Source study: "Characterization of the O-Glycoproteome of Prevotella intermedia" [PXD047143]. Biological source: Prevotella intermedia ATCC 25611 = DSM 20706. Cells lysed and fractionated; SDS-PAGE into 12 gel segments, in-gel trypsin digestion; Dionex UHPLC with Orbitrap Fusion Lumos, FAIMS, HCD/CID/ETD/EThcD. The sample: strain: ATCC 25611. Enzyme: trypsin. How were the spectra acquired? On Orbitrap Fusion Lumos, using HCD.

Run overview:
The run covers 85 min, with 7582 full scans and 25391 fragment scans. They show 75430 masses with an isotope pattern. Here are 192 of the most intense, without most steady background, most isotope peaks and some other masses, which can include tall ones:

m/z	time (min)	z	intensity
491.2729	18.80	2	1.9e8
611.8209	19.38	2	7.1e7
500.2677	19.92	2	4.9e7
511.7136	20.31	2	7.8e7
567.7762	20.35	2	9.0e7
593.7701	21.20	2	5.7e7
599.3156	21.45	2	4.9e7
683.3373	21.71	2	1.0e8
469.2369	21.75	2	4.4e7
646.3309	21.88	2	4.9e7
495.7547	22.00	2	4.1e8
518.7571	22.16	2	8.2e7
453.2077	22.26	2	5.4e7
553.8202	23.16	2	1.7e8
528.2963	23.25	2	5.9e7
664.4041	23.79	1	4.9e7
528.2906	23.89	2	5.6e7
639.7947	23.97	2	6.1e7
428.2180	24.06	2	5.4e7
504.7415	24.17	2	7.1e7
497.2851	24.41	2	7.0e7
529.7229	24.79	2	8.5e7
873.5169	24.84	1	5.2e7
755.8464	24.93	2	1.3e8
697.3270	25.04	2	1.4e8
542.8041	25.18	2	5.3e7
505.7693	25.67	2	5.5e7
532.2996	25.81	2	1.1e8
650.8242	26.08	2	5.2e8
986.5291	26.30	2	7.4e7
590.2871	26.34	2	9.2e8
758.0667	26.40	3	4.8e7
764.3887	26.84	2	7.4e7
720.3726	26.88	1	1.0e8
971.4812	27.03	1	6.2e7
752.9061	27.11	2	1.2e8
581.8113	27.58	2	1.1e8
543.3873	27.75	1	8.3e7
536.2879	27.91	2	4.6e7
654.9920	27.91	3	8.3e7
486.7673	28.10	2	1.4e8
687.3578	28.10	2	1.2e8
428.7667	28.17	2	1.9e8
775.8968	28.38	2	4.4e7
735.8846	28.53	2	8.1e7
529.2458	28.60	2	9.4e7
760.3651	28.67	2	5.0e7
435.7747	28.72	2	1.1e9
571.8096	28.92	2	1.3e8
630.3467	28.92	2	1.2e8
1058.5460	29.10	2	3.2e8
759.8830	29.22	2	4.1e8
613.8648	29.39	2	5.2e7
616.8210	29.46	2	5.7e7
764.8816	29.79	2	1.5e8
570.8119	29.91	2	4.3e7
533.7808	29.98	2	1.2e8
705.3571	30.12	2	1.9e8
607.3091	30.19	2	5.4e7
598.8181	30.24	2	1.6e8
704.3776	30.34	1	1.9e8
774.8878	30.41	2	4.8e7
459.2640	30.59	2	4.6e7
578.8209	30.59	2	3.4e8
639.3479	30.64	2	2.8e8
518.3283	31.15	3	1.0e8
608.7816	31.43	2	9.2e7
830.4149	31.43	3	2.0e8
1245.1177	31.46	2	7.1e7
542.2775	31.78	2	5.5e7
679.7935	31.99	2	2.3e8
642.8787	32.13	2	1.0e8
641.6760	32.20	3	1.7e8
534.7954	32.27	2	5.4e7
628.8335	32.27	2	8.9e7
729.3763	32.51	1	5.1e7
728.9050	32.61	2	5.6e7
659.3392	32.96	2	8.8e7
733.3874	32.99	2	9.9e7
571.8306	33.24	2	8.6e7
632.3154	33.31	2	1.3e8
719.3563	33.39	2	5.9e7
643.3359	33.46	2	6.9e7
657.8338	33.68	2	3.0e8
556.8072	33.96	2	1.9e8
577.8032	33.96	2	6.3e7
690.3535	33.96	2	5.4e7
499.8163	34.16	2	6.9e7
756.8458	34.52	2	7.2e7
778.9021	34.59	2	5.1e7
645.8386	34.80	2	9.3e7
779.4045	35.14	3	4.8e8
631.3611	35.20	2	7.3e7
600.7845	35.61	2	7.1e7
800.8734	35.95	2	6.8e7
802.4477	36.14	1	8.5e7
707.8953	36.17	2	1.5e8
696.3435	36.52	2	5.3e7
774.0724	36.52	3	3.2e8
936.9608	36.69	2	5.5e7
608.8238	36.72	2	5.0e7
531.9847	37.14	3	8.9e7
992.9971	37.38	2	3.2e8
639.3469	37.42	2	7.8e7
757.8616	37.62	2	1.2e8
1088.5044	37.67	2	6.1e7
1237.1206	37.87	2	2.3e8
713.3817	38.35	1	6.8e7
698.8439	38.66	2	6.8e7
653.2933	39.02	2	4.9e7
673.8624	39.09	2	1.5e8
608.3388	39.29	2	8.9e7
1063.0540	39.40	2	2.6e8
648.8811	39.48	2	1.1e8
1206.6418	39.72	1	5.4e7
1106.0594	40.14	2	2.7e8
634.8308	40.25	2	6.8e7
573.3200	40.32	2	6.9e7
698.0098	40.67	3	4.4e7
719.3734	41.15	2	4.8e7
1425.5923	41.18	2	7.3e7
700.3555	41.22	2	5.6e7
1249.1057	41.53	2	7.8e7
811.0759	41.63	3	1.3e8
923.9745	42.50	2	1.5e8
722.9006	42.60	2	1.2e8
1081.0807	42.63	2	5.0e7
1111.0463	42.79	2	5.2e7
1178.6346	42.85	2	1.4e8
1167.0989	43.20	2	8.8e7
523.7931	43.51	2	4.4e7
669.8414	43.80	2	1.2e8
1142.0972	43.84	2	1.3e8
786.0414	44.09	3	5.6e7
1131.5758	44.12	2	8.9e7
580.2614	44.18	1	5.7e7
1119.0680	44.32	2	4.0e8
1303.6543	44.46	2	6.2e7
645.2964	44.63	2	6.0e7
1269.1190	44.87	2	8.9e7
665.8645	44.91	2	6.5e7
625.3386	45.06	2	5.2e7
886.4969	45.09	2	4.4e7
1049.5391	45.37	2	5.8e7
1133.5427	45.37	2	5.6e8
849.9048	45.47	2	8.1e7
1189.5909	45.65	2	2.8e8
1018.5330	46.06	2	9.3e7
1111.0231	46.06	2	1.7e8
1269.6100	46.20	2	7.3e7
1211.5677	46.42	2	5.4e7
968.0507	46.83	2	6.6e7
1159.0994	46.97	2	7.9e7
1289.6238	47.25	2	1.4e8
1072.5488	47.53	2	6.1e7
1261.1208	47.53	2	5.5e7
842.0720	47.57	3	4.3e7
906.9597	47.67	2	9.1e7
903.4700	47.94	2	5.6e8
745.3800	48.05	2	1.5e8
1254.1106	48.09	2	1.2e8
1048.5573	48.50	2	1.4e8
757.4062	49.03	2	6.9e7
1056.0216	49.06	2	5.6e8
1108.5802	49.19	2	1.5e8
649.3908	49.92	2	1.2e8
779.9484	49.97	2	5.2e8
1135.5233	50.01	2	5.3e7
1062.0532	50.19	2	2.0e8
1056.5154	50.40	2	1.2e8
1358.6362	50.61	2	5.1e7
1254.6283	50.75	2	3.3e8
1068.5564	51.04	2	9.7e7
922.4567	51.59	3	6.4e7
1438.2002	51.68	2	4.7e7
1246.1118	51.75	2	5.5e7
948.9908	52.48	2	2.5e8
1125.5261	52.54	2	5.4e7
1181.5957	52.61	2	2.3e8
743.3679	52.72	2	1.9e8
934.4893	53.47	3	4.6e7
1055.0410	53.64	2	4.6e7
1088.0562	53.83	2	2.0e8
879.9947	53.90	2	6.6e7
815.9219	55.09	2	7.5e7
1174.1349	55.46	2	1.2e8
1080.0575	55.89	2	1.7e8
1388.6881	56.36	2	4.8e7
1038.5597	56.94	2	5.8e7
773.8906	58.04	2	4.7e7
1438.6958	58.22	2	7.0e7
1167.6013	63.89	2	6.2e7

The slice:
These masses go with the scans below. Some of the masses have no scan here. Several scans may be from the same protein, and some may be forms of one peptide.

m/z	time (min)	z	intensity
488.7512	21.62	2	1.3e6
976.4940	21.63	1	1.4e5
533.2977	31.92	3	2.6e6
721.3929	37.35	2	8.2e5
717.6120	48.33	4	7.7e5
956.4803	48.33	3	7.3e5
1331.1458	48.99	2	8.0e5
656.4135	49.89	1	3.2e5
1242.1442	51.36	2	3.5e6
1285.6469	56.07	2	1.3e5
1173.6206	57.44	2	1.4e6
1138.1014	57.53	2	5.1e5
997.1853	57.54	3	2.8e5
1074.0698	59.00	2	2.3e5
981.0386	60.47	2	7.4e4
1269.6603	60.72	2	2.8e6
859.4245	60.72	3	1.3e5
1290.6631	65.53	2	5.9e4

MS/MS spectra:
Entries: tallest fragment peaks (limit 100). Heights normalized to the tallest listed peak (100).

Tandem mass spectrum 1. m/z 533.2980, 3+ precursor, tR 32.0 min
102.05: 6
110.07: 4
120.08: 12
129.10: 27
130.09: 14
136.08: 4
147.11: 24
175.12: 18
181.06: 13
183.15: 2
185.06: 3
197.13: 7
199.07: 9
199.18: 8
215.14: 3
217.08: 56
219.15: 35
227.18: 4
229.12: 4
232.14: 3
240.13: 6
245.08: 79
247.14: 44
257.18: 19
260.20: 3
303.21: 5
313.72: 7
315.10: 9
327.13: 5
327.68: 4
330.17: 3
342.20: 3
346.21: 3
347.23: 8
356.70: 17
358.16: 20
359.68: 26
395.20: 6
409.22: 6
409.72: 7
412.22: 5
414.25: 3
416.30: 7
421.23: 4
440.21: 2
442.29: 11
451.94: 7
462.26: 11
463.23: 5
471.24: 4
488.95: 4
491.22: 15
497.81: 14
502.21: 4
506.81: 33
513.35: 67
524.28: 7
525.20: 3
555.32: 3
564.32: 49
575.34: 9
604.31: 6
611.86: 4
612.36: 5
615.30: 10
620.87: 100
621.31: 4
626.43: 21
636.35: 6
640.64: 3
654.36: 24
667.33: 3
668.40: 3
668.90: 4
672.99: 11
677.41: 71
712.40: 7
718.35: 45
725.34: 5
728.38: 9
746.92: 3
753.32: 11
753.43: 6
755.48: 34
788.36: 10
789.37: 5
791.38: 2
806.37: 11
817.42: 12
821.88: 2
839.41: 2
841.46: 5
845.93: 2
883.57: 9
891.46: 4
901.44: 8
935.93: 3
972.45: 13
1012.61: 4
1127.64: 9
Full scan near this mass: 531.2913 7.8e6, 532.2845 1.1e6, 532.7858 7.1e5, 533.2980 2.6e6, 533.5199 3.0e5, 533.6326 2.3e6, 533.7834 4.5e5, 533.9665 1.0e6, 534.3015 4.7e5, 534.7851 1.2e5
Peak labels: 175.12 -> y1 | 303.21 -> y2 | 416.30 -> y3 | 513.35 -> y4 | 257.18 -> y4++ | 626.43 -> y5 | 313.72 -> y5++ | 755.48 -> y6 | 883.57 -> y7 | 442.29 -> y7++ | 1012.61 -> y8 | 506.81 -> y8++ | 1127.64 -> y9 | 564.32 -> y9++ | 620.87 -> y10++ | 414.25 -> y10+++ | 677.41 -> y11++ | 451.94 -> y11+++ | 245.08 -> b2 | 358.16 -> b3 | 471.24 -> b4 | 972.45 -> b8 | 497.81 -> y8-H2O++ | 555.32 -> y9-H2O++ | 611.86 -> y10-H2O++ | 668.40 -> y11-H2O++ | 217.08 -> a2 | 330.17 -> a3 | 199.18 -> int(IL-CO) | 227.18 -> int(IL) | 229.12 -> int(LD) | 342.20 -> int(ILD) | 502.21 -> int(DEKE) | 102.05 -> immonium E | 612.36 -> y10-H2O++ isotope | 668.90 -> y11-H2O++ isotope
Peptide matches: {"DEILDEKELPIKR": "very strong"}
Looks chimeric with: FVVPAM(+15.99)VER (2+, m/z 532.28): 247.14 -> b2 | 346.21 -> b3 | 621.31 -> y5 | 718.35 -> y6 | 817.42 -> y7

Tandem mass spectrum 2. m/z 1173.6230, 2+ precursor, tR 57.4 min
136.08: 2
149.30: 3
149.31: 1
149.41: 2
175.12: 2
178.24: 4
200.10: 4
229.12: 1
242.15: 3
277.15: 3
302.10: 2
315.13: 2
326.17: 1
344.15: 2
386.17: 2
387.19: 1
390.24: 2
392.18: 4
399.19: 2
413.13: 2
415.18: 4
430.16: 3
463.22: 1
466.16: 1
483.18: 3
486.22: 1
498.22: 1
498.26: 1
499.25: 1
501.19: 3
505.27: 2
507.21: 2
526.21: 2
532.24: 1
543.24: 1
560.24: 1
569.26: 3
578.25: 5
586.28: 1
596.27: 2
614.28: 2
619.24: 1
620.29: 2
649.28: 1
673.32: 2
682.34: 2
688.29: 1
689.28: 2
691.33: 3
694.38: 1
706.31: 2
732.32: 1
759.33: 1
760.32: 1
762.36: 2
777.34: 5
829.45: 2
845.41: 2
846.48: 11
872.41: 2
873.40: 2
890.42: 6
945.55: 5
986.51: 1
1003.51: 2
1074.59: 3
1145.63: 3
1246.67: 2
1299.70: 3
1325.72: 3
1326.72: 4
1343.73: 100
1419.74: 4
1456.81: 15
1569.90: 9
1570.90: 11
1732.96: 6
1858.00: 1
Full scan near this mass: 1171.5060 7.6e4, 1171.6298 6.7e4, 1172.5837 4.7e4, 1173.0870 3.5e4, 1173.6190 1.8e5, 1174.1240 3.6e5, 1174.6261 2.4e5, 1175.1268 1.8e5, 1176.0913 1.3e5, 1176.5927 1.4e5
Peak labels: 175.12 -> y1 | 846.48 -> y7 | 945.55 -> y8 | 1074.59 -> y9 | 1145.63 -> y10 | 1246.67 -> y11 | 1343.73 -> y12 | 1456.81 -> y13 | 1569.90 -> y14 | 1732.96 -> y15 | 200.10 -> b2 | 386.17 -> b4 | 501.19 -> b5 | 614.28 -> b6 | 777.34 -> b7 | 890.42 -> b8 | 1003.51 -> b9 | 829.45 -> y7-NH3 | 1325.72 -> y12-H2O | 1326.72 -> y12-NH3 | 483.18 -> b5-H2O | 596.27 -> b6-H2O | 759.33 -> b7-H2O | 872.41 -> b8-H2O | 873.40 -> b8-NH3 | 229.12 -> int(DL) | 277.15 -> int(LY) | 302.10 -> int(ADD) | 315.13 -> int(QAD) | 326.17 -> int(EVP) | 344.15 -> int(DDL) | 390.24 -> int(LYL) | 392.18 -> int(DLY) | 399.19 -> int(PTAE) | 415.18 -> int(ADDL) | 430.16 -> int(QADD) | 498.26 -> int(PTAEV) | 505.27 -> int(DLYL) | 507.21 -> int(DDLY) | 136.08 -> immonium Y | 1570.90 -> y14 isotope
Peptide matches: {"AQADDLYLIPTAEVPVTNIFR": "very strong"}

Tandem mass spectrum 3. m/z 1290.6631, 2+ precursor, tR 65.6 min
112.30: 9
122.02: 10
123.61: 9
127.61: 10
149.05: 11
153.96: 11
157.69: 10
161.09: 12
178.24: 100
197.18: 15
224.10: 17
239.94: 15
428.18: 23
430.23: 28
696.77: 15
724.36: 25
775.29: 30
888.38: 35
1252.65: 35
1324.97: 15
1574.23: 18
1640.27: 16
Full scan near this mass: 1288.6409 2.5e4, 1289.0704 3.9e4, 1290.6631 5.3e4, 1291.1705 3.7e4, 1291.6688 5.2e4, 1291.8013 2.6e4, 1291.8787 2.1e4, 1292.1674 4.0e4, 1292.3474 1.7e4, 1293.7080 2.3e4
Peak labels: 430.23 -> y4 | 1252.65 -> y12 | 428.18 -> b4 | 775.29 -> b7 | 888.38 -> b8 | 224.10 -> b2-H2O
Peptide matches: {"(+42.01)-AQADMTDLLLTIPNIANVDVPEGK": "weak"}

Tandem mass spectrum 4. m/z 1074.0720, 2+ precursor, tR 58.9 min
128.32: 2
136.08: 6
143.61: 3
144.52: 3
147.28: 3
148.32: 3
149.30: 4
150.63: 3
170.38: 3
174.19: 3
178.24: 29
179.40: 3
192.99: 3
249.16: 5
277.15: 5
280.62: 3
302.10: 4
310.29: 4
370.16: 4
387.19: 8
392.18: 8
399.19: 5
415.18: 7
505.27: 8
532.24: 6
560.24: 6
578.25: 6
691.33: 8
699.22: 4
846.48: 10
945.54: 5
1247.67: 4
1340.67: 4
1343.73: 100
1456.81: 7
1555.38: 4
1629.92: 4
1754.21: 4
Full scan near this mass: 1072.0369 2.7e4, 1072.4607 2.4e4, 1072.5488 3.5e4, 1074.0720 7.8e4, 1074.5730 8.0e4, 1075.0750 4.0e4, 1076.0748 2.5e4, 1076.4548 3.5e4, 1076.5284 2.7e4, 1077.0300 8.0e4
Compared with scan 2, the neutral mass is about 199.10 Da lighter. The peaks in common include that scan's y7, y8, y12 and y13. Moved by the same mass: scan 2's b5 to 302.10 (b3 here), b6 to 415.18 (b4 here), b7 to 578.25 (b5 here), b8 to 691.33 (b6 here).
Peak labels: 846.48 -> y7 | 945.54 -> y8 | 1343.73 -> y12 | 1456.81 -> y13 | 302.10 -> b3 | 415.18 -> b4 | 578.25 -> b5 | 691.33 -> b6 | 560.24 -> b5-H2O | 387.19 -> a4 | 249.16 -> int(LY-CO) | 277.15 -> int(LY) | 392.18 -> int(DLY) | 399.19 -> int(PTAE) | 505.27 -> int(DLYL) | 136.08 -> immonium Y
Peptide matches: {"ADDLYLIPTAEVPVTNIFR": "strong"}

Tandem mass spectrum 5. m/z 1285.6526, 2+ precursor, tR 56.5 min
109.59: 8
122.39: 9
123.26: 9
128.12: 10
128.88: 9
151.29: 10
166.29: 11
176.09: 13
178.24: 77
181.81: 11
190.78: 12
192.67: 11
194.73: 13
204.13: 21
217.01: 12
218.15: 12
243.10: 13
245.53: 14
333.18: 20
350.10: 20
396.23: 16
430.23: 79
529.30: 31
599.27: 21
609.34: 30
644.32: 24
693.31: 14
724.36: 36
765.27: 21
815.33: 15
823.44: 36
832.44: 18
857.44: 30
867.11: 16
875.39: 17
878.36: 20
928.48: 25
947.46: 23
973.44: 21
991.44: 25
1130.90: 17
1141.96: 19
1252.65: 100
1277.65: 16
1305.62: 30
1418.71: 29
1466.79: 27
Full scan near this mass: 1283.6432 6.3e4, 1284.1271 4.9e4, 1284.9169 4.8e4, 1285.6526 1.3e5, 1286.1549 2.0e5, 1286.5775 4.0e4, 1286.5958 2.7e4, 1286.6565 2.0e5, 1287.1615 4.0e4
Peak labels: 204.13 -> y2 | 333.18 -> y3 | 430.23 -> y4 | 529.30 -> y5 | 644.32 -> y6 | 857.44 -> y8 | 928.48 -> y9 | 1252.65 -> y12 | 1466.79 -> y14 | 765.27 -> b7 | 878.36 -> b8 | 991.44 -> b9 | 973.44 -> b9-H2O | 350.10 -> int(ADM(+31.99)) | 396.23 -> int(PNIA)
Peptide matches: {"AQADM(+31.99)TDLLLTIPNIANVDVPEGK": "strong"}

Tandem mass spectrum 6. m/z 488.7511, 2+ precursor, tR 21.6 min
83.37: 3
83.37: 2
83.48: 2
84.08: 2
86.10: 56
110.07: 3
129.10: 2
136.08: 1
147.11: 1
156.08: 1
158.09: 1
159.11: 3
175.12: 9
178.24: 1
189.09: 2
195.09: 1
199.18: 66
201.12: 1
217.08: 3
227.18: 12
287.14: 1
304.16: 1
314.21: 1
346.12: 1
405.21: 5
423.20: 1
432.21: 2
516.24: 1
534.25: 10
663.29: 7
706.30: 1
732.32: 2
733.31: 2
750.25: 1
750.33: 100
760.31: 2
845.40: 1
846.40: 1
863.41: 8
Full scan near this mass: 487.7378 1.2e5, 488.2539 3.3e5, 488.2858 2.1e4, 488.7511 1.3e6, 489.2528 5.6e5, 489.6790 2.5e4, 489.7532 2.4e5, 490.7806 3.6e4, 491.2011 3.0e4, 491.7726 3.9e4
Peak labels: 175.12 -> y1 | 304.16 -> y2 | 405.21 -> y3 | 534.25 -> y4 | 663.29 -> y5 | 750.33 -> y6 | 863.41 -> y7 | 432.21 -> y7++ | 227.18 -> b2 | 314.21 -> b3 | 158.09 -> y1-NH3 | 287.14 -> y2-NH3 | 516.24 -> y4-H2O | 732.32 -> y6-H2O | 845.40 -> y7-H2O | 423.20 -> y7-H2O++ | 199.18 -> a2 | 189.09 -> int(SE-CO) | 201.12 -> int(IS) | 217.08 -> int(SE) | 346.12 -> int(SEE) | 86.10 -> immonium L/I | 846.40 -> y7-H2O isotope
Peptide matches: {"LISEETER": "very strong"}

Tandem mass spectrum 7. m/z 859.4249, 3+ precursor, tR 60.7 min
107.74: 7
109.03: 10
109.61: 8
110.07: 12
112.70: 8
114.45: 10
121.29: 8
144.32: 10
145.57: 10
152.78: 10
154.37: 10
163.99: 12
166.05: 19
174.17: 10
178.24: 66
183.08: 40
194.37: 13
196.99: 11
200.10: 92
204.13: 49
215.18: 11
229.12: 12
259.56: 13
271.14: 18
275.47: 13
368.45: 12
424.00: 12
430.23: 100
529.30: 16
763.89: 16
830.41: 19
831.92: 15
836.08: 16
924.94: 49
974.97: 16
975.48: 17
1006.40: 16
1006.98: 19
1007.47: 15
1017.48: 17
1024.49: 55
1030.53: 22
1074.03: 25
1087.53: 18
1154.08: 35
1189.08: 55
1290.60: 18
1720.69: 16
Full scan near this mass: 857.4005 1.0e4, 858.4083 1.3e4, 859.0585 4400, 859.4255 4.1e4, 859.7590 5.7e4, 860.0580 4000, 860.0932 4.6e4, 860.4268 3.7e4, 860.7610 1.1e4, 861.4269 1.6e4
Peak labels: 204.13 -> y2 | 430.23 -> y4 | 529.30 -> y5 | 1290.60 -> y12 | 1030.53 -> y19++ | 1189.08 -> y22++ | 200.10 -> b2 | 271.14 -> b3 | 1087.53 -> y20-NH3++ | 183.08 -> b2-NH3
Peptide matches: {"AQADMTDLLLTIPNIANVDVPEGK with a calcium ion in place of two protons (+37.947 Da); the site is not settled": "weak"}

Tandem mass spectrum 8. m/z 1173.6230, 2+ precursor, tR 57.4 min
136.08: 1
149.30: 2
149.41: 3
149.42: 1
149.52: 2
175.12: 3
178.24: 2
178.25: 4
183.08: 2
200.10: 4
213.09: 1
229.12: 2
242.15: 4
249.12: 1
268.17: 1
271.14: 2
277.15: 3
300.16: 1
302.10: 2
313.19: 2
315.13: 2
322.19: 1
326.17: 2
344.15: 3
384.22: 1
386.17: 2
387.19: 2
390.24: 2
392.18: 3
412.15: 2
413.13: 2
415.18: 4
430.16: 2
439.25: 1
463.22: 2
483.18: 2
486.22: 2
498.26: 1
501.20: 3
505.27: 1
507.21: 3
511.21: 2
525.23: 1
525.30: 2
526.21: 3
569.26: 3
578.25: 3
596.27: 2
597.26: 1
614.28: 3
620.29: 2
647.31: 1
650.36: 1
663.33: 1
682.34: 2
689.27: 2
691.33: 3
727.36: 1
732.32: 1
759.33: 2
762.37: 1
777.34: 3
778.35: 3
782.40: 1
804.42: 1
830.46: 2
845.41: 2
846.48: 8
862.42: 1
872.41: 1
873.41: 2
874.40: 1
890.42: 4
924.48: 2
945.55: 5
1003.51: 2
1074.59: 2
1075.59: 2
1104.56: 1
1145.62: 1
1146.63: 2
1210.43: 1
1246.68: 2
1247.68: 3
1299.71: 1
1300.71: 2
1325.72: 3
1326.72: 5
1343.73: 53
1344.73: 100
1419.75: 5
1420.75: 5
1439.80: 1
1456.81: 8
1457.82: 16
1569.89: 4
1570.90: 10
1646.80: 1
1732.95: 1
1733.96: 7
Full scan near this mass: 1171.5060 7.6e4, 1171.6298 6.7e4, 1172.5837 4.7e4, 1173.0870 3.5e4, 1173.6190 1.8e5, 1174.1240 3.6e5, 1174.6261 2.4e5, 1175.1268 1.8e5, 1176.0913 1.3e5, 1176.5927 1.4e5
The same precursor as scan 2 and at about the same time. The peaks in common include scan 2's y8, y9, y10, y11, y12, y13, y14 and y15.
Peak labels: 175.12 -> y1 | 322.19 -> y2 | 650.36 -> y5 | 846.48 -> y7 | 945.55 -> y8 | 1074.59 -> y9 | 1145.62 -> y10 | 1246.68 -> y11 | 1343.73 -> y12 | 1456.81 -> y13 | 1569.89 -> y14 | 1732.95 -> y15 | 200.10 -> b2 | 271.14 -> b3 | 386.17 -> b4 | 501.20 -> b5 | 614.28 -> b6 | 777.34 -> b7 | 890.42 -> b8 | 1003.51 -> b9 | 1325.72 -> y12-H2O | 1326.72 -> y12-NH3 | 1439.80 -> y13-NH3 | 183.08 -> b2-NH3 | 483.18 -> b5-H2O | 596.27 -> b6-H2O | 597.26 -> b6-NH3 | 759.33 -> b7-H2O | 872.41 -> b8-H2O | 873.41 -> b8-NH3 | 300.16 -> int(AEV) | 302.10 -> int(ADD) | 315.13 -> int(QAD) | 326.17 -> int(EVP) | 344.15 -> int(DDL) | 390.24 -> int(LYL) | 392.18 -> int(DLY) | 415.18 -> int(ADDL) | 430.16 -> int(QADD) | 498.26 -> int(PTAEV) | 505.27 -> int(DLYL) | 507.21 -> int(DDLY) | 525.30 -> int(PVTNI) | 136.08 -> immonium Y | 1075.59 -> y9 isotope | 1146.63 -> y10 isotope
Peptide matches: {"AQADDLYLIPTAEVPVTNIFR": "very strong"}

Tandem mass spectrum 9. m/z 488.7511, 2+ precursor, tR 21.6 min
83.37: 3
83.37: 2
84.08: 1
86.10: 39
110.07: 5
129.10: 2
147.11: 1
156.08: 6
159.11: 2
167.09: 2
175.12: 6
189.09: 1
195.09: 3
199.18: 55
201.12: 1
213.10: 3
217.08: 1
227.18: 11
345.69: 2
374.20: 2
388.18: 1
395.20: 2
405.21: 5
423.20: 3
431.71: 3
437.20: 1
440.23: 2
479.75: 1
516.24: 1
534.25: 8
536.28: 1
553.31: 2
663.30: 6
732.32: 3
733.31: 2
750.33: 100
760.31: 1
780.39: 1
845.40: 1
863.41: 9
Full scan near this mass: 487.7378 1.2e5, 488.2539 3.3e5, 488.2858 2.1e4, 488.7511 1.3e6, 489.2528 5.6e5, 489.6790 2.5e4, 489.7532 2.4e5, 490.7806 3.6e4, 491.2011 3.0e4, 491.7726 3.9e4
The same precursor as scan 6 and at about the same time. Shared peaks include scan 6's b2, y1, y3, y4, y5, y6 and y7.
Peak labels: 175.12 -> y1 | 405.21 -> y3 | 534.25 -> y4 | 663.30 -> y5 | 750.33 -> y6 | 863.41 -> y7 | 227.18 -> b2 | 388.18 -> y3-NH3 | 516.24 -> y4-H2O | 732.32 -> y6-H2O | 845.40 -> y7-H2O | 423.20 -> y7-H2O++ | 199.18 -> a2 | 479.75 -> p-H2O++ | 189.09 -> int(SE-CO) | 201.12 -> int(IS) | 217.08 -> int(SE) | 86.10 -> immonium L/I
Peptide matches: {"LISEETER": "very strong"}

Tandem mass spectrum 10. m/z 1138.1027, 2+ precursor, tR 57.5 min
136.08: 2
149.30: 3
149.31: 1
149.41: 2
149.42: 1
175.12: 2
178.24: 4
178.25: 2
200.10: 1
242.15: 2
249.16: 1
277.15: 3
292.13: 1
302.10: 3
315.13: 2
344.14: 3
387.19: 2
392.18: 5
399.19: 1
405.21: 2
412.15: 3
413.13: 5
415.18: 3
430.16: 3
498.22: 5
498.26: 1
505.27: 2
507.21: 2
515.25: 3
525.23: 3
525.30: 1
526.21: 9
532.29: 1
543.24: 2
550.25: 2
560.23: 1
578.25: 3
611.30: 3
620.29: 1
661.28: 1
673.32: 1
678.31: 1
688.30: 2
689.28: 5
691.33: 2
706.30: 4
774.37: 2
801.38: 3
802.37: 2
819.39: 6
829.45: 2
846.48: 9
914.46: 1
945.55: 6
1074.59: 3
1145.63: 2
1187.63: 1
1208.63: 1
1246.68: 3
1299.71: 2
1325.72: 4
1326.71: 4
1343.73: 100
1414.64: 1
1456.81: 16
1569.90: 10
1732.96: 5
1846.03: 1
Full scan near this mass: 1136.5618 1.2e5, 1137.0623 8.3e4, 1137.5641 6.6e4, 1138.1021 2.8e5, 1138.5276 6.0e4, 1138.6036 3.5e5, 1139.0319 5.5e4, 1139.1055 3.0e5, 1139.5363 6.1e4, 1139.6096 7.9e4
Against scan 2, the neutral mass is about 71.04 Da lighter. The peaks in common include that scan's y8, y9, y10, y11, y12, y13, y14 and y15. Shifted by that mass: scan 2's b4 to 315.13 (b3 here), b5 to 430.16 (b4 here), b6 to 543.24 (b5 here), b7 to 706.30 (b6 here), b8 to 819.39 (b7 here).
Peak labels: 175.12 -> y1 | 846.48 -> y7 | 945.55 -> y8 | 1074.59 -> y9 | 1145.63 -> y10 | 1246.68 -> y11 | 1343.73 -> y12 | 1456.81 -> y13 | 1569.90 -> y14 | 1732.96 -> y15 | 1846.03 -> y16 | 200.10 -> b2 | 315.13 -> b3 | 430.16 -> b4 | 543.24 -> b5 | 706.30 -> b6 | 819.39 -> b7 | 532.29 -> y4-NH3 | 829.45 -> y7-NH3 | 1325.72 -> y12-H2O | 1326.71 -> y12-NH3 | 412.15 -> b4-H2O | 413.13 -> b4-NH3 | 525.23 -> b5-H2O | 526.21 -> b5-NH3 | 688.30 -> b6-H2O | 689.28 -> b6-NH3 | 801.38 -> b7-H2O | 802.37 -> b7-NH3 | 914.46 -> b8-H2O | 515.25 -> a5 | 678.31 -> a6 | 249.16 -> int(LY-CO) | 277.15 -> int(LY) | 302.10 -> int(ADD) | 344.14 -> int(DDL) | 392.18 -> int(DLY) | 399.19 -> int(PTAE) | 415.18 -> int(ADDL) | 498.26 -> int(PTAEV) | 505.27 -> int(DLYL) | 507.21 -> int(DDLY) | 525.30 -> int(PVTNI) | 136.08 -> immonium Y
Peptide matches: {"QADDLYLIPTAEVPVTNIFR": "very strong"}

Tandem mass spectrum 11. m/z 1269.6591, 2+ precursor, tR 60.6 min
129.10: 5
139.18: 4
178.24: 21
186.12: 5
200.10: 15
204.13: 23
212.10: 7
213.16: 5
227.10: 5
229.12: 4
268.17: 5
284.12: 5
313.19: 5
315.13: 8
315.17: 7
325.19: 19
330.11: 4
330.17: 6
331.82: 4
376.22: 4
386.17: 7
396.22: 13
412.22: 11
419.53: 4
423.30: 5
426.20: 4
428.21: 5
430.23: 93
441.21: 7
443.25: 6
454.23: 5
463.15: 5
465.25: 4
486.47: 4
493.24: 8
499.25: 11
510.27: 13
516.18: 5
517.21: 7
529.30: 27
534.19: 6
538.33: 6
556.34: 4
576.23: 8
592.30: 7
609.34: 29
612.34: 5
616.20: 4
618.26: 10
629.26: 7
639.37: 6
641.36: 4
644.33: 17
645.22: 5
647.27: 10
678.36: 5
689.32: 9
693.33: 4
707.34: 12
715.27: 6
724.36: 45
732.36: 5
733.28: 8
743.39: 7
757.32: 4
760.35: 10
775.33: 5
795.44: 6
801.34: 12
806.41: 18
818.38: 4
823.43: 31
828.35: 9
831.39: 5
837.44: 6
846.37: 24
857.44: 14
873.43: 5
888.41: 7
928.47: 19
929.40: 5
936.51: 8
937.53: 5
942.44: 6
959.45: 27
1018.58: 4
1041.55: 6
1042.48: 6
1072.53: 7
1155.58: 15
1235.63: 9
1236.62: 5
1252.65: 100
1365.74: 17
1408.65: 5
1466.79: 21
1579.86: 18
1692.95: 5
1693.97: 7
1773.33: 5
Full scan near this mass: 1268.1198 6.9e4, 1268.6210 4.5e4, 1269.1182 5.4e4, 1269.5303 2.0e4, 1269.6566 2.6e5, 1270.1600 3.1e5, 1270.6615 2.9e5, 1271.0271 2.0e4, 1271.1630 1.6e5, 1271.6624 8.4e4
Compared with scan 5, this peptide measures about 31.99 Da lighter. Recurring here: scan 5's y2, y4, y5, y6, y8, y9, y12 and y14. Moved by the same mass: scan 5's b7 to 733.28, b8 to 846.37, b9 to 959.45.
Peak labels: 204.13 -> y2 | 430.23 -> y4 | 529.30 -> y5 | 644.33 -> y6 | 743.39 -> y7 | 857.44 -> y8 | 928.47 -> y9 | 1041.55 -> y10 | 1252.65 -> y12 | 1365.74 -> y13 | 1466.79 -> y14 | 1579.86 -> y15 | 1692.95 -> y16 | 200.10 -> b2 | 386.17 -> b4 | 517.21 -> b5 | 618.26 -> b6 | 733.28 -> b7 | 846.37 -> b8 | 959.45 -> b9 | 1072.53 -> b10 | 129.10 -> y1-H2O | 186.12 -> y2-H2O | 315.17 -> y3-H2O | 412.22 -> y4-H2O | 1235.63 -> y12-NH3 | 715.27 -> b7-H2O | 828.35 -> b8-H2O | 212.10 -> int(PN) | 227.10 -> int(PE) | 229.12 -> int(DL) | 284.12 -> int(PEG) | 315.13 -> int(QAD) | 325.19 -> int(IPN) | 330.17 -> int(TDL) | 396.22 -> int(PNIA) | 428.21 -> int(NVDV) | 443.25 -> int(TDLL) | 463.15 -> int(DMTD) | 510.27 -> int(PNIAN) | 609.34 -> int(PNIANV)
Peptide matches: {"AQADMTDLLLTIPNIANVDVPEGK": "very strong"}

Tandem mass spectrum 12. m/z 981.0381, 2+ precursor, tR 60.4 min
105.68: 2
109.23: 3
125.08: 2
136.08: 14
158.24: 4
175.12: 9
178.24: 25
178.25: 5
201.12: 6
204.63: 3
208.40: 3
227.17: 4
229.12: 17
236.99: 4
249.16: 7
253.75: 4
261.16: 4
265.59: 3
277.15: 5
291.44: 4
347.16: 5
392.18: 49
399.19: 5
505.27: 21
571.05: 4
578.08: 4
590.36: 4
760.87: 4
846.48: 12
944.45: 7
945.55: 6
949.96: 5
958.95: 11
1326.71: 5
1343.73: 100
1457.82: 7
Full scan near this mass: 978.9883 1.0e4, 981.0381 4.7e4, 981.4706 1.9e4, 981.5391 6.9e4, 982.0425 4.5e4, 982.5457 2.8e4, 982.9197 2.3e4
Against scan 4, this peptide measures about 186.07 Da lighter. The peaks in common include that scan's y7, y8 and y12. Shifted by that mass: that scan's b4 to 229.12 (b2 here), b5 to 392.18 (b3 here), b6 to 505.27 (b4 here).
Peak labels: 175.12 -> y1 | 846.48 -> y7 | 945.55 -> y8 | 1343.73 -> y12 | 229.12 -> b2 | 392.18 -> b3 | 505.27 -> b4 | 1326.71 -> y12-NH3 | 201.12 -> a2 | 227.17 -> int(LI) | 249.16 -> int(LY-CO) | 261.16 -> int(IF) | 277.15 -> int(LY) | 399.19 -> int(PTAE) | 136.08 -> immonium Y
Peptide matches: {"DLYLIPTAEVPVTNIFR": "strong"}

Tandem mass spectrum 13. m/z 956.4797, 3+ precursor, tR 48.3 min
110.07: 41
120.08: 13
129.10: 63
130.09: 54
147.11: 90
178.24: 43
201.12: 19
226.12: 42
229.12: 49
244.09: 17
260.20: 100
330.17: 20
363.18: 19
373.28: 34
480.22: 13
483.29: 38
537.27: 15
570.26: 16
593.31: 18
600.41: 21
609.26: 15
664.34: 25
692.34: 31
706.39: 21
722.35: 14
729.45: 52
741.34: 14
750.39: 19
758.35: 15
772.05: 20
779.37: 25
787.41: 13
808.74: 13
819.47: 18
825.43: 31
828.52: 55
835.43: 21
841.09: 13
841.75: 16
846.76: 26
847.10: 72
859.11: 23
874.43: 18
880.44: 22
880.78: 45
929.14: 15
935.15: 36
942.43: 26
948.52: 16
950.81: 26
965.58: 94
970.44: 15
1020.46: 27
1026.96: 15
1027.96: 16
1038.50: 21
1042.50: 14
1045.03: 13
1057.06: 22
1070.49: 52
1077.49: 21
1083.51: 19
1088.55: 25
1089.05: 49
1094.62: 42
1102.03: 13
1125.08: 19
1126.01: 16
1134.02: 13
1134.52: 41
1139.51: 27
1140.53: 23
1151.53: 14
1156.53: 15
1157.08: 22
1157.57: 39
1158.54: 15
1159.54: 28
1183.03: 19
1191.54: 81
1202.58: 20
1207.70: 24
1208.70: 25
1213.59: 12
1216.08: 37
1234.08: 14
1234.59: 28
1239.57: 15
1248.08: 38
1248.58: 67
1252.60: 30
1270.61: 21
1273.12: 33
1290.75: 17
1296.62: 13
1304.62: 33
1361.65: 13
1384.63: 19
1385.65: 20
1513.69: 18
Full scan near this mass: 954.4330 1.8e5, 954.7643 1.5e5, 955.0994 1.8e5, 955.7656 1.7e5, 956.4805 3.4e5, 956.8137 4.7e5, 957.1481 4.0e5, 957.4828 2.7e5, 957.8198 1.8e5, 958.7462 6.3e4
Peak labels: 147.11 -> y1 | 260.20 -> y2 | 373.28 -> y3 | 600.41 -> y5 | 729.45 -> y6 | 828.52 -> y7 | 965.58 -> y8 | 483.29 -> y8++ | 1094.62 -> y9 | 1207.70 -> y10 | 1045.03 -> y17++ | 1088.55 -> y18++ | 1157.08 -> y19++ | 846.76 -> y21+++ | 880.44 -> y22+++ | 229.12 -> b2 | 330.17 -> b3 | 692.34 -> b6 | 779.37 -> b7 | 942.43 -> b8 | 1070.49 -> b9 | 1270.61 -> b11 | 1513.69 -> b13 | 1020.46 -> b17++ | 1134.52 -> b19++ | 1191.54 -> b20++ | 1248.08 -> b21++ | 1304.62 -> b22++ | 129.10 -> y1-H2O | 130.09 -> y1-NH3 | 1290.75 -> y11-CH4SO | 1125.08 -> y19-CH4SO++ | 537.27 -> b5-H2O | 1139.51 -> b10-H2O | 570.26 -> b10-H2O++ | 1252.60 -> b11-H2O | 1126.01 -> b19-NH3++ | 1183.03 -> b20-NH3++ | 1239.57 -> b21-NH3++ | 201.12 -> a2 | 664.34 -> a6 | 1042.50 -> a9 | 935.15 -> p-CH4SO+++ | 950.81 -> p-NH3+++ | 226.12 -> int(PQ) | 244.09 -> int(NE) | 363.18 -> int(PQH) | 480.22 -> int(HVEN) | 741.34 -> int(PQHSYQ) | 110.07 -> immonium H | 847.10 -> y21+++ isotope | 880.78 -> y22+++ isotope | 1089.05 -> y18++ isotope | 1208.70 -> y10 isotope | 1248.58 -> b21++ isotope
Peptide matches: {"IDTPQHSYQSLNEM(+15.99)LEHVENLLIK": "very strong"}

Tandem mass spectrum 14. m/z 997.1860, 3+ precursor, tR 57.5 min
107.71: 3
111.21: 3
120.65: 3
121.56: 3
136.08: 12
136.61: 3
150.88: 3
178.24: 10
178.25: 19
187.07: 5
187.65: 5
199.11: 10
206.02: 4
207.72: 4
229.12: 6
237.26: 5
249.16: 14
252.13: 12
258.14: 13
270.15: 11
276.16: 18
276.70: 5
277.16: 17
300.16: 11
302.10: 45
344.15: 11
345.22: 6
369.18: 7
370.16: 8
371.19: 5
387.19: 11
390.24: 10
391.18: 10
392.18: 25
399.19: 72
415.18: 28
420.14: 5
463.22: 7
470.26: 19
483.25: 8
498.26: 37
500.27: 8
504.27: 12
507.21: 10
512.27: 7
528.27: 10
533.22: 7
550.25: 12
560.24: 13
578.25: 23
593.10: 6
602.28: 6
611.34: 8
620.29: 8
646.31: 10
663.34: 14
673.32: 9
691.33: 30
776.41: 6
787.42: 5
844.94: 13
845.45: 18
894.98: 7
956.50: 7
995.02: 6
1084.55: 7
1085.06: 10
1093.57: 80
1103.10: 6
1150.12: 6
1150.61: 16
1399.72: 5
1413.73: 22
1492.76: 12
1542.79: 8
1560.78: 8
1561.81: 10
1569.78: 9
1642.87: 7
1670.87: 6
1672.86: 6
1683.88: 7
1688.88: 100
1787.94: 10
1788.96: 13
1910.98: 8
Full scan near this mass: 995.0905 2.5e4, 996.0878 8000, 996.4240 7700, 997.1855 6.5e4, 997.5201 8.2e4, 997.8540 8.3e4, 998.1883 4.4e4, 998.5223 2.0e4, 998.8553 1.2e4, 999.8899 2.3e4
Relative to scan 4, the neutral mass is about 842.41 Da heavier. The peaks in common include that scan's b3, b4, b5 and b6. Shifted by that mass: that scan's y7 to 1688.88 (y14 here), y8 to 1787.94 (y15 here).
Peak labels: 276.16 -> y2 | 391.18 -> y3 | 504.27 -> y4 | 1492.76 -> y12 | 1688.88 -> y14 | 844.94 -> y14++ | 1787.94 -> y15 | 1093.57 -> y19++ | 187.07 -> b2 | 302.10 -> b3 | 415.18 -> b4 | 578.25 -> b5 | 691.33 -> b6 | 258.14 -> y2-H2O | 787.42 -> y13-H2O++ | 1670.87 -> y14-H2O | 1085.06 -> y19-NH3++ | 560.24 -> b5-H2O | 673.32 -> b6-H2O | 387.19 -> a4 | 550.25 -> a5 | 663.34 -> a6 | 199.11 -> int(PT) | 229.12 -> int(DL) | 249.16 -> int(LY-CO) | 252.13 -> int(PTA-H2O) | 270.15 -> int(PTA) | 277.16 -> int(LY) | 300.16 -> int(AEV) | 344.15 -> int(DDL) | 390.24 -> int(LYL) | 392.18 -> int(DLY) | 399.19 -> int(PTAE) | 498.26 -> int(PTAEV) | 507.21 -> int(DDLY) | 136.08 -> immonium Y | 845.45 -> y14++ isotope
Peptide matches: {"ADDLYLIPTAEVPVTNIFRDEILDEK": "strong"}

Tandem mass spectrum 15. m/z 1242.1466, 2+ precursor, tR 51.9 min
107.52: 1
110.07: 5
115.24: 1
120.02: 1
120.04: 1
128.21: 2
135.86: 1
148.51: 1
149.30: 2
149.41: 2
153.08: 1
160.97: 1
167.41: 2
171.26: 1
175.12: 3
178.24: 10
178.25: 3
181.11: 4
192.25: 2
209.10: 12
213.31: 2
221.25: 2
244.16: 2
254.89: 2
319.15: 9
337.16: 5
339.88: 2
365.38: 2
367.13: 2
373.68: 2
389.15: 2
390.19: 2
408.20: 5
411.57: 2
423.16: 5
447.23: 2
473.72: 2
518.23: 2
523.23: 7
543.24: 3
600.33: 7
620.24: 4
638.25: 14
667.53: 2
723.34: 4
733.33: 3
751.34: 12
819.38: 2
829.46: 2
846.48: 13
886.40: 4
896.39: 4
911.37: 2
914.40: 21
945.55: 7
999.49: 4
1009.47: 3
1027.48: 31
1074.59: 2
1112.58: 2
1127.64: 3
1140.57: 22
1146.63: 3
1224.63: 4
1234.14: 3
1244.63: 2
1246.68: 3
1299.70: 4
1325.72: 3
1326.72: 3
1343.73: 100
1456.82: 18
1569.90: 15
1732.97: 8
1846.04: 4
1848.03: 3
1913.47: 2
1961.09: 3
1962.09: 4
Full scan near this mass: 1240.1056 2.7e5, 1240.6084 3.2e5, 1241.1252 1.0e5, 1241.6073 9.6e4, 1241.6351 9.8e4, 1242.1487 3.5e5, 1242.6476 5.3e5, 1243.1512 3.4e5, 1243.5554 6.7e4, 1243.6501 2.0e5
Compared with scan 2, this peptide measures about 137.05 Da heavier. The peaks in common include scan 2's y7, y8, y9, y11, y12, y13, y14 and y15. Moved by the same mass: that scan's b4 to 523.23 (b5 here), b5 to 638.25 (b6 here), b6 to 751.34 (b7 here), b7 to 914.40 (b8 here), b8 to 1027.48 (b9 here).
Peak labels: 175.12 -> y1 | 846.48 -> y7 | 945.55 -> y8 | 1074.59 -> y9 | 1246.68 -> y11 | 1343.73 -> y12 | 1456.82 -> y13 | 1569.90 -> y14 | 1732.97 -> y15 | 1846.04 -> y16 | 1961.09 -> y17 | 209.10 -> b2 | 337.16 -> b3 | 408.20 -> b4 | 523.23 -> b5 | 638.25 -> b6 | 751.34 -> b7 | 914.40 -> b8 | 1027.48 -> b9 | 1140.57 -> b10 | 829.46 -> y7-NH3 | 1325.72 -> y12-H2O | 319.15 -> b3-H2O | 390.19 -> b4-H2O | 620.24 -> b6-H2O | 733.33 -> b7-H2O | 896.39 -> b8-H2O | 1009.47 -> b9-H2O | 181.11 -> a2 | 723.34 -> a7 | 886.40 -> a8 | 999.49 -> a9 | 110.07 -> immonium H | 1326.72 -> y12-H2O isotope | 1962.09 -> y17 isotope
Peptide matches: {"HAQADDLYLIPTAEVPVTNIFR": "very strong"}

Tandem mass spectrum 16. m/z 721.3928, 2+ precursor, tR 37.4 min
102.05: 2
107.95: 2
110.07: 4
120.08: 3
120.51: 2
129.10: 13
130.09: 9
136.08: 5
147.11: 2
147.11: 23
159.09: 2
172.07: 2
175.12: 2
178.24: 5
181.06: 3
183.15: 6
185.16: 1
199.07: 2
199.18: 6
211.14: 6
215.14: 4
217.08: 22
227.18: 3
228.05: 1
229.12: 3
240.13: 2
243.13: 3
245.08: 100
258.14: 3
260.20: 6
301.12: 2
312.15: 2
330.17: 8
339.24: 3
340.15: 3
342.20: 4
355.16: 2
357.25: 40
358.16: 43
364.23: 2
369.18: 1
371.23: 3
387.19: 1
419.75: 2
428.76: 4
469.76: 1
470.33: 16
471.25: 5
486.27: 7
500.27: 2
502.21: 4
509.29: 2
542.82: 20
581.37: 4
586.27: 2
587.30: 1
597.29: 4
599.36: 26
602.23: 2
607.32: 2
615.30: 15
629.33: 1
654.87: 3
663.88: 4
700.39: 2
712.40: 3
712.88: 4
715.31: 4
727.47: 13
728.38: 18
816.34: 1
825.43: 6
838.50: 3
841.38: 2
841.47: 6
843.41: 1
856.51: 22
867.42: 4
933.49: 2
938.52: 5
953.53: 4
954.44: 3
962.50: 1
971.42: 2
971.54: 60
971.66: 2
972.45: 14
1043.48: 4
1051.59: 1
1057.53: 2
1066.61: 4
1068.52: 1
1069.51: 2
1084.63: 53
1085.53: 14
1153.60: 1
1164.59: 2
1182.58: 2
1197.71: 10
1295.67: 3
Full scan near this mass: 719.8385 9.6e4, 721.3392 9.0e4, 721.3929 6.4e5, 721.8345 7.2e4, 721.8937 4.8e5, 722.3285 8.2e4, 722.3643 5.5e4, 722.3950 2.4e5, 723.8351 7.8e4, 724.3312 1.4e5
Relative to scan 1, the neutral mass is about 156.10 Da lighter. The peaks in common include scan 1's b2, b3, b4 and b8. Shifted by that mass: scan 1's y2 to 147.11 (y1 here), y3 to 260.20 (y2 here), y4 to 357.25 (y3 here), y5 to 470.33 (y4 here), y7 to 727.47 (y6 here).
Peak labels: 147.11 -> y1 | 260.20 -> y2 | 357.25 -> y3 | 470.33 -> y4 | 727.47 -> y6 | 856.51 -> y7 | 428.76 -> y7++ | 971.54 -> y8 | 486.27 -> y8++ | 1084.63 -> y9 | 542.82 -> y9++ | 1197.71 -> y10 | 599.36 -> y10++ | 663.88 -> y11++ | 245.08 -> b2 | 358.16 -> b3 | 471.25 -> b4 | 586.27 -> b5 | 715.31 -> b6 | 843.41 -> b7 | 972.45 -> b8 | 1085.53 -> b9 | 1182.58 -> b10 | 1295.67 -> b11 | 129.10 -> y1-H2O | 130.09 -> y1-NH3 | 339.24 -> y3-H2O | 581.37 -> y5-H2O | 838.50 -> y7-H2O | 419.75 -> y7-H2O++ | 953.53 -> y8-H2O | 1066.61 -> y9-H2O | 654.87 -> y11-H2O++ | 340.15 -> b3-H2O | 954.44 -> b8-H2O | 1164.59 -> b10-H2O | 217.08 -> a2 | 330.17 -> a3 | 712.40 -> p-H2O++ | 712.88 -> p-NH3++ | 183.15 -> int(LP-CO) | 199.18 -> int(IL-CO) | 211.14 -> int(LP) | 215.14 -> int(EI-CO) | 227.18 -> int(IL) | 229.12 -> int(LD) | 240.13 -> int(EK-H2O) | 243.13 -> int(EI) | 258.14 -> int(EK) | 342.20 -> int(ILD) | 369.18 -> int(EKE-H2O) | 371.23 -> int(KEL) | 387.19 -> int(EKE) | 500.27 -> int(EKEL) | 502.21 -> int(DEKE) | 102.05 -> immonium E
Peptide matches: {"DEILDEKELPIK": "very strong"}

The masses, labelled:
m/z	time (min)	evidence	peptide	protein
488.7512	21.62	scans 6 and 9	LISEETER	Serine--tRNA ligase (A0AAJ3RR34)
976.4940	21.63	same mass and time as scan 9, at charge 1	LISEETER	Serine--tRNA ligase (A0AAJ3RR34)
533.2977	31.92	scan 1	DEILDEKELPIKR	a variant or close relative of Serine--tRNA ligase (A0AAJ3RR34)
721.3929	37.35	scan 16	DEILDEKELPIK	a variant or close relative of Serine--tRNA ligase (A0AAJ3RR34)
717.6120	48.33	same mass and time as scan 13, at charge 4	IDTPQHSYQSLNEM(+15.99)LEHVENLLIK	Serine--tRNA ligase (A0AAJ3RR34)
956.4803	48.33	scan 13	IDTPQHSYQSLNEM(+15.99)LEHVENLLIK	Serine--tRNA ligase (A0AAJ3RR34)
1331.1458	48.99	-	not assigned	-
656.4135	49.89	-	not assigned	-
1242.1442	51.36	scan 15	HAQADDLYLIPTAEVPVTNIFR	Serine--tRNA ligase (A0AAJ3RR34)
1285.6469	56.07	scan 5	AQADM(+31.99)TDLLLTIPNIANVDVPEGK	Serine--tRNA ligase (A0AAJ3RR34)
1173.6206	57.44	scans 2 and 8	AQADDLYLIPTAEVPVTNIFR	Serine--tRNA ligase (A0AAJ3RR34)
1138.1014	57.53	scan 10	QADDLYLIPTAEVPVTNIFR	Serine--tRNA ligase (A0AAJ3RR34)
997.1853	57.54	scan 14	ADDLYLIPTAEVPVTNIFRDEILDEK	Serine--tRNA ligase (A0AAJ3RR34)
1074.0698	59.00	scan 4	ADDLYLIPTAEVPVTNIFR	Serine--tRNA ligase (A0AAJ3RR34)
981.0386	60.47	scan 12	DLYLIPTAEVPVTNIFR	Serine--tRNA ligase (A0AAJ3RR34)
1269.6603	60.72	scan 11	AQADMTDLLLTIPNIANVDVPEGK	Serine--tRNA ligase (A0AAJ3RR34)
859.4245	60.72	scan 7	AQADMTDLLLTIPNIANVDVPEGK and a calcium ion in place of two protons (+37.947 Da), position not fixed by the fragments (only a guess)	Serine--tRNA ligase (A0AAJ3RR34), if the peptide is right
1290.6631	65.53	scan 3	(+42.01)-AQADMTDLLLTIPNIANVDVPEGK (only a guess)	Serine--tRNA ligase (A0AAJ3RR34), if the peptide is right

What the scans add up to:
- Scans 1, 2, 4, 5, 6, 8, 9, 10, 11, 12, 13, 14, 15 and 16: 11 peptides of Serine--tRNA ligase (CTM53_00630, A0AAJ3RR34) or of its close relatives. Scans 3 and 7 may belong here too.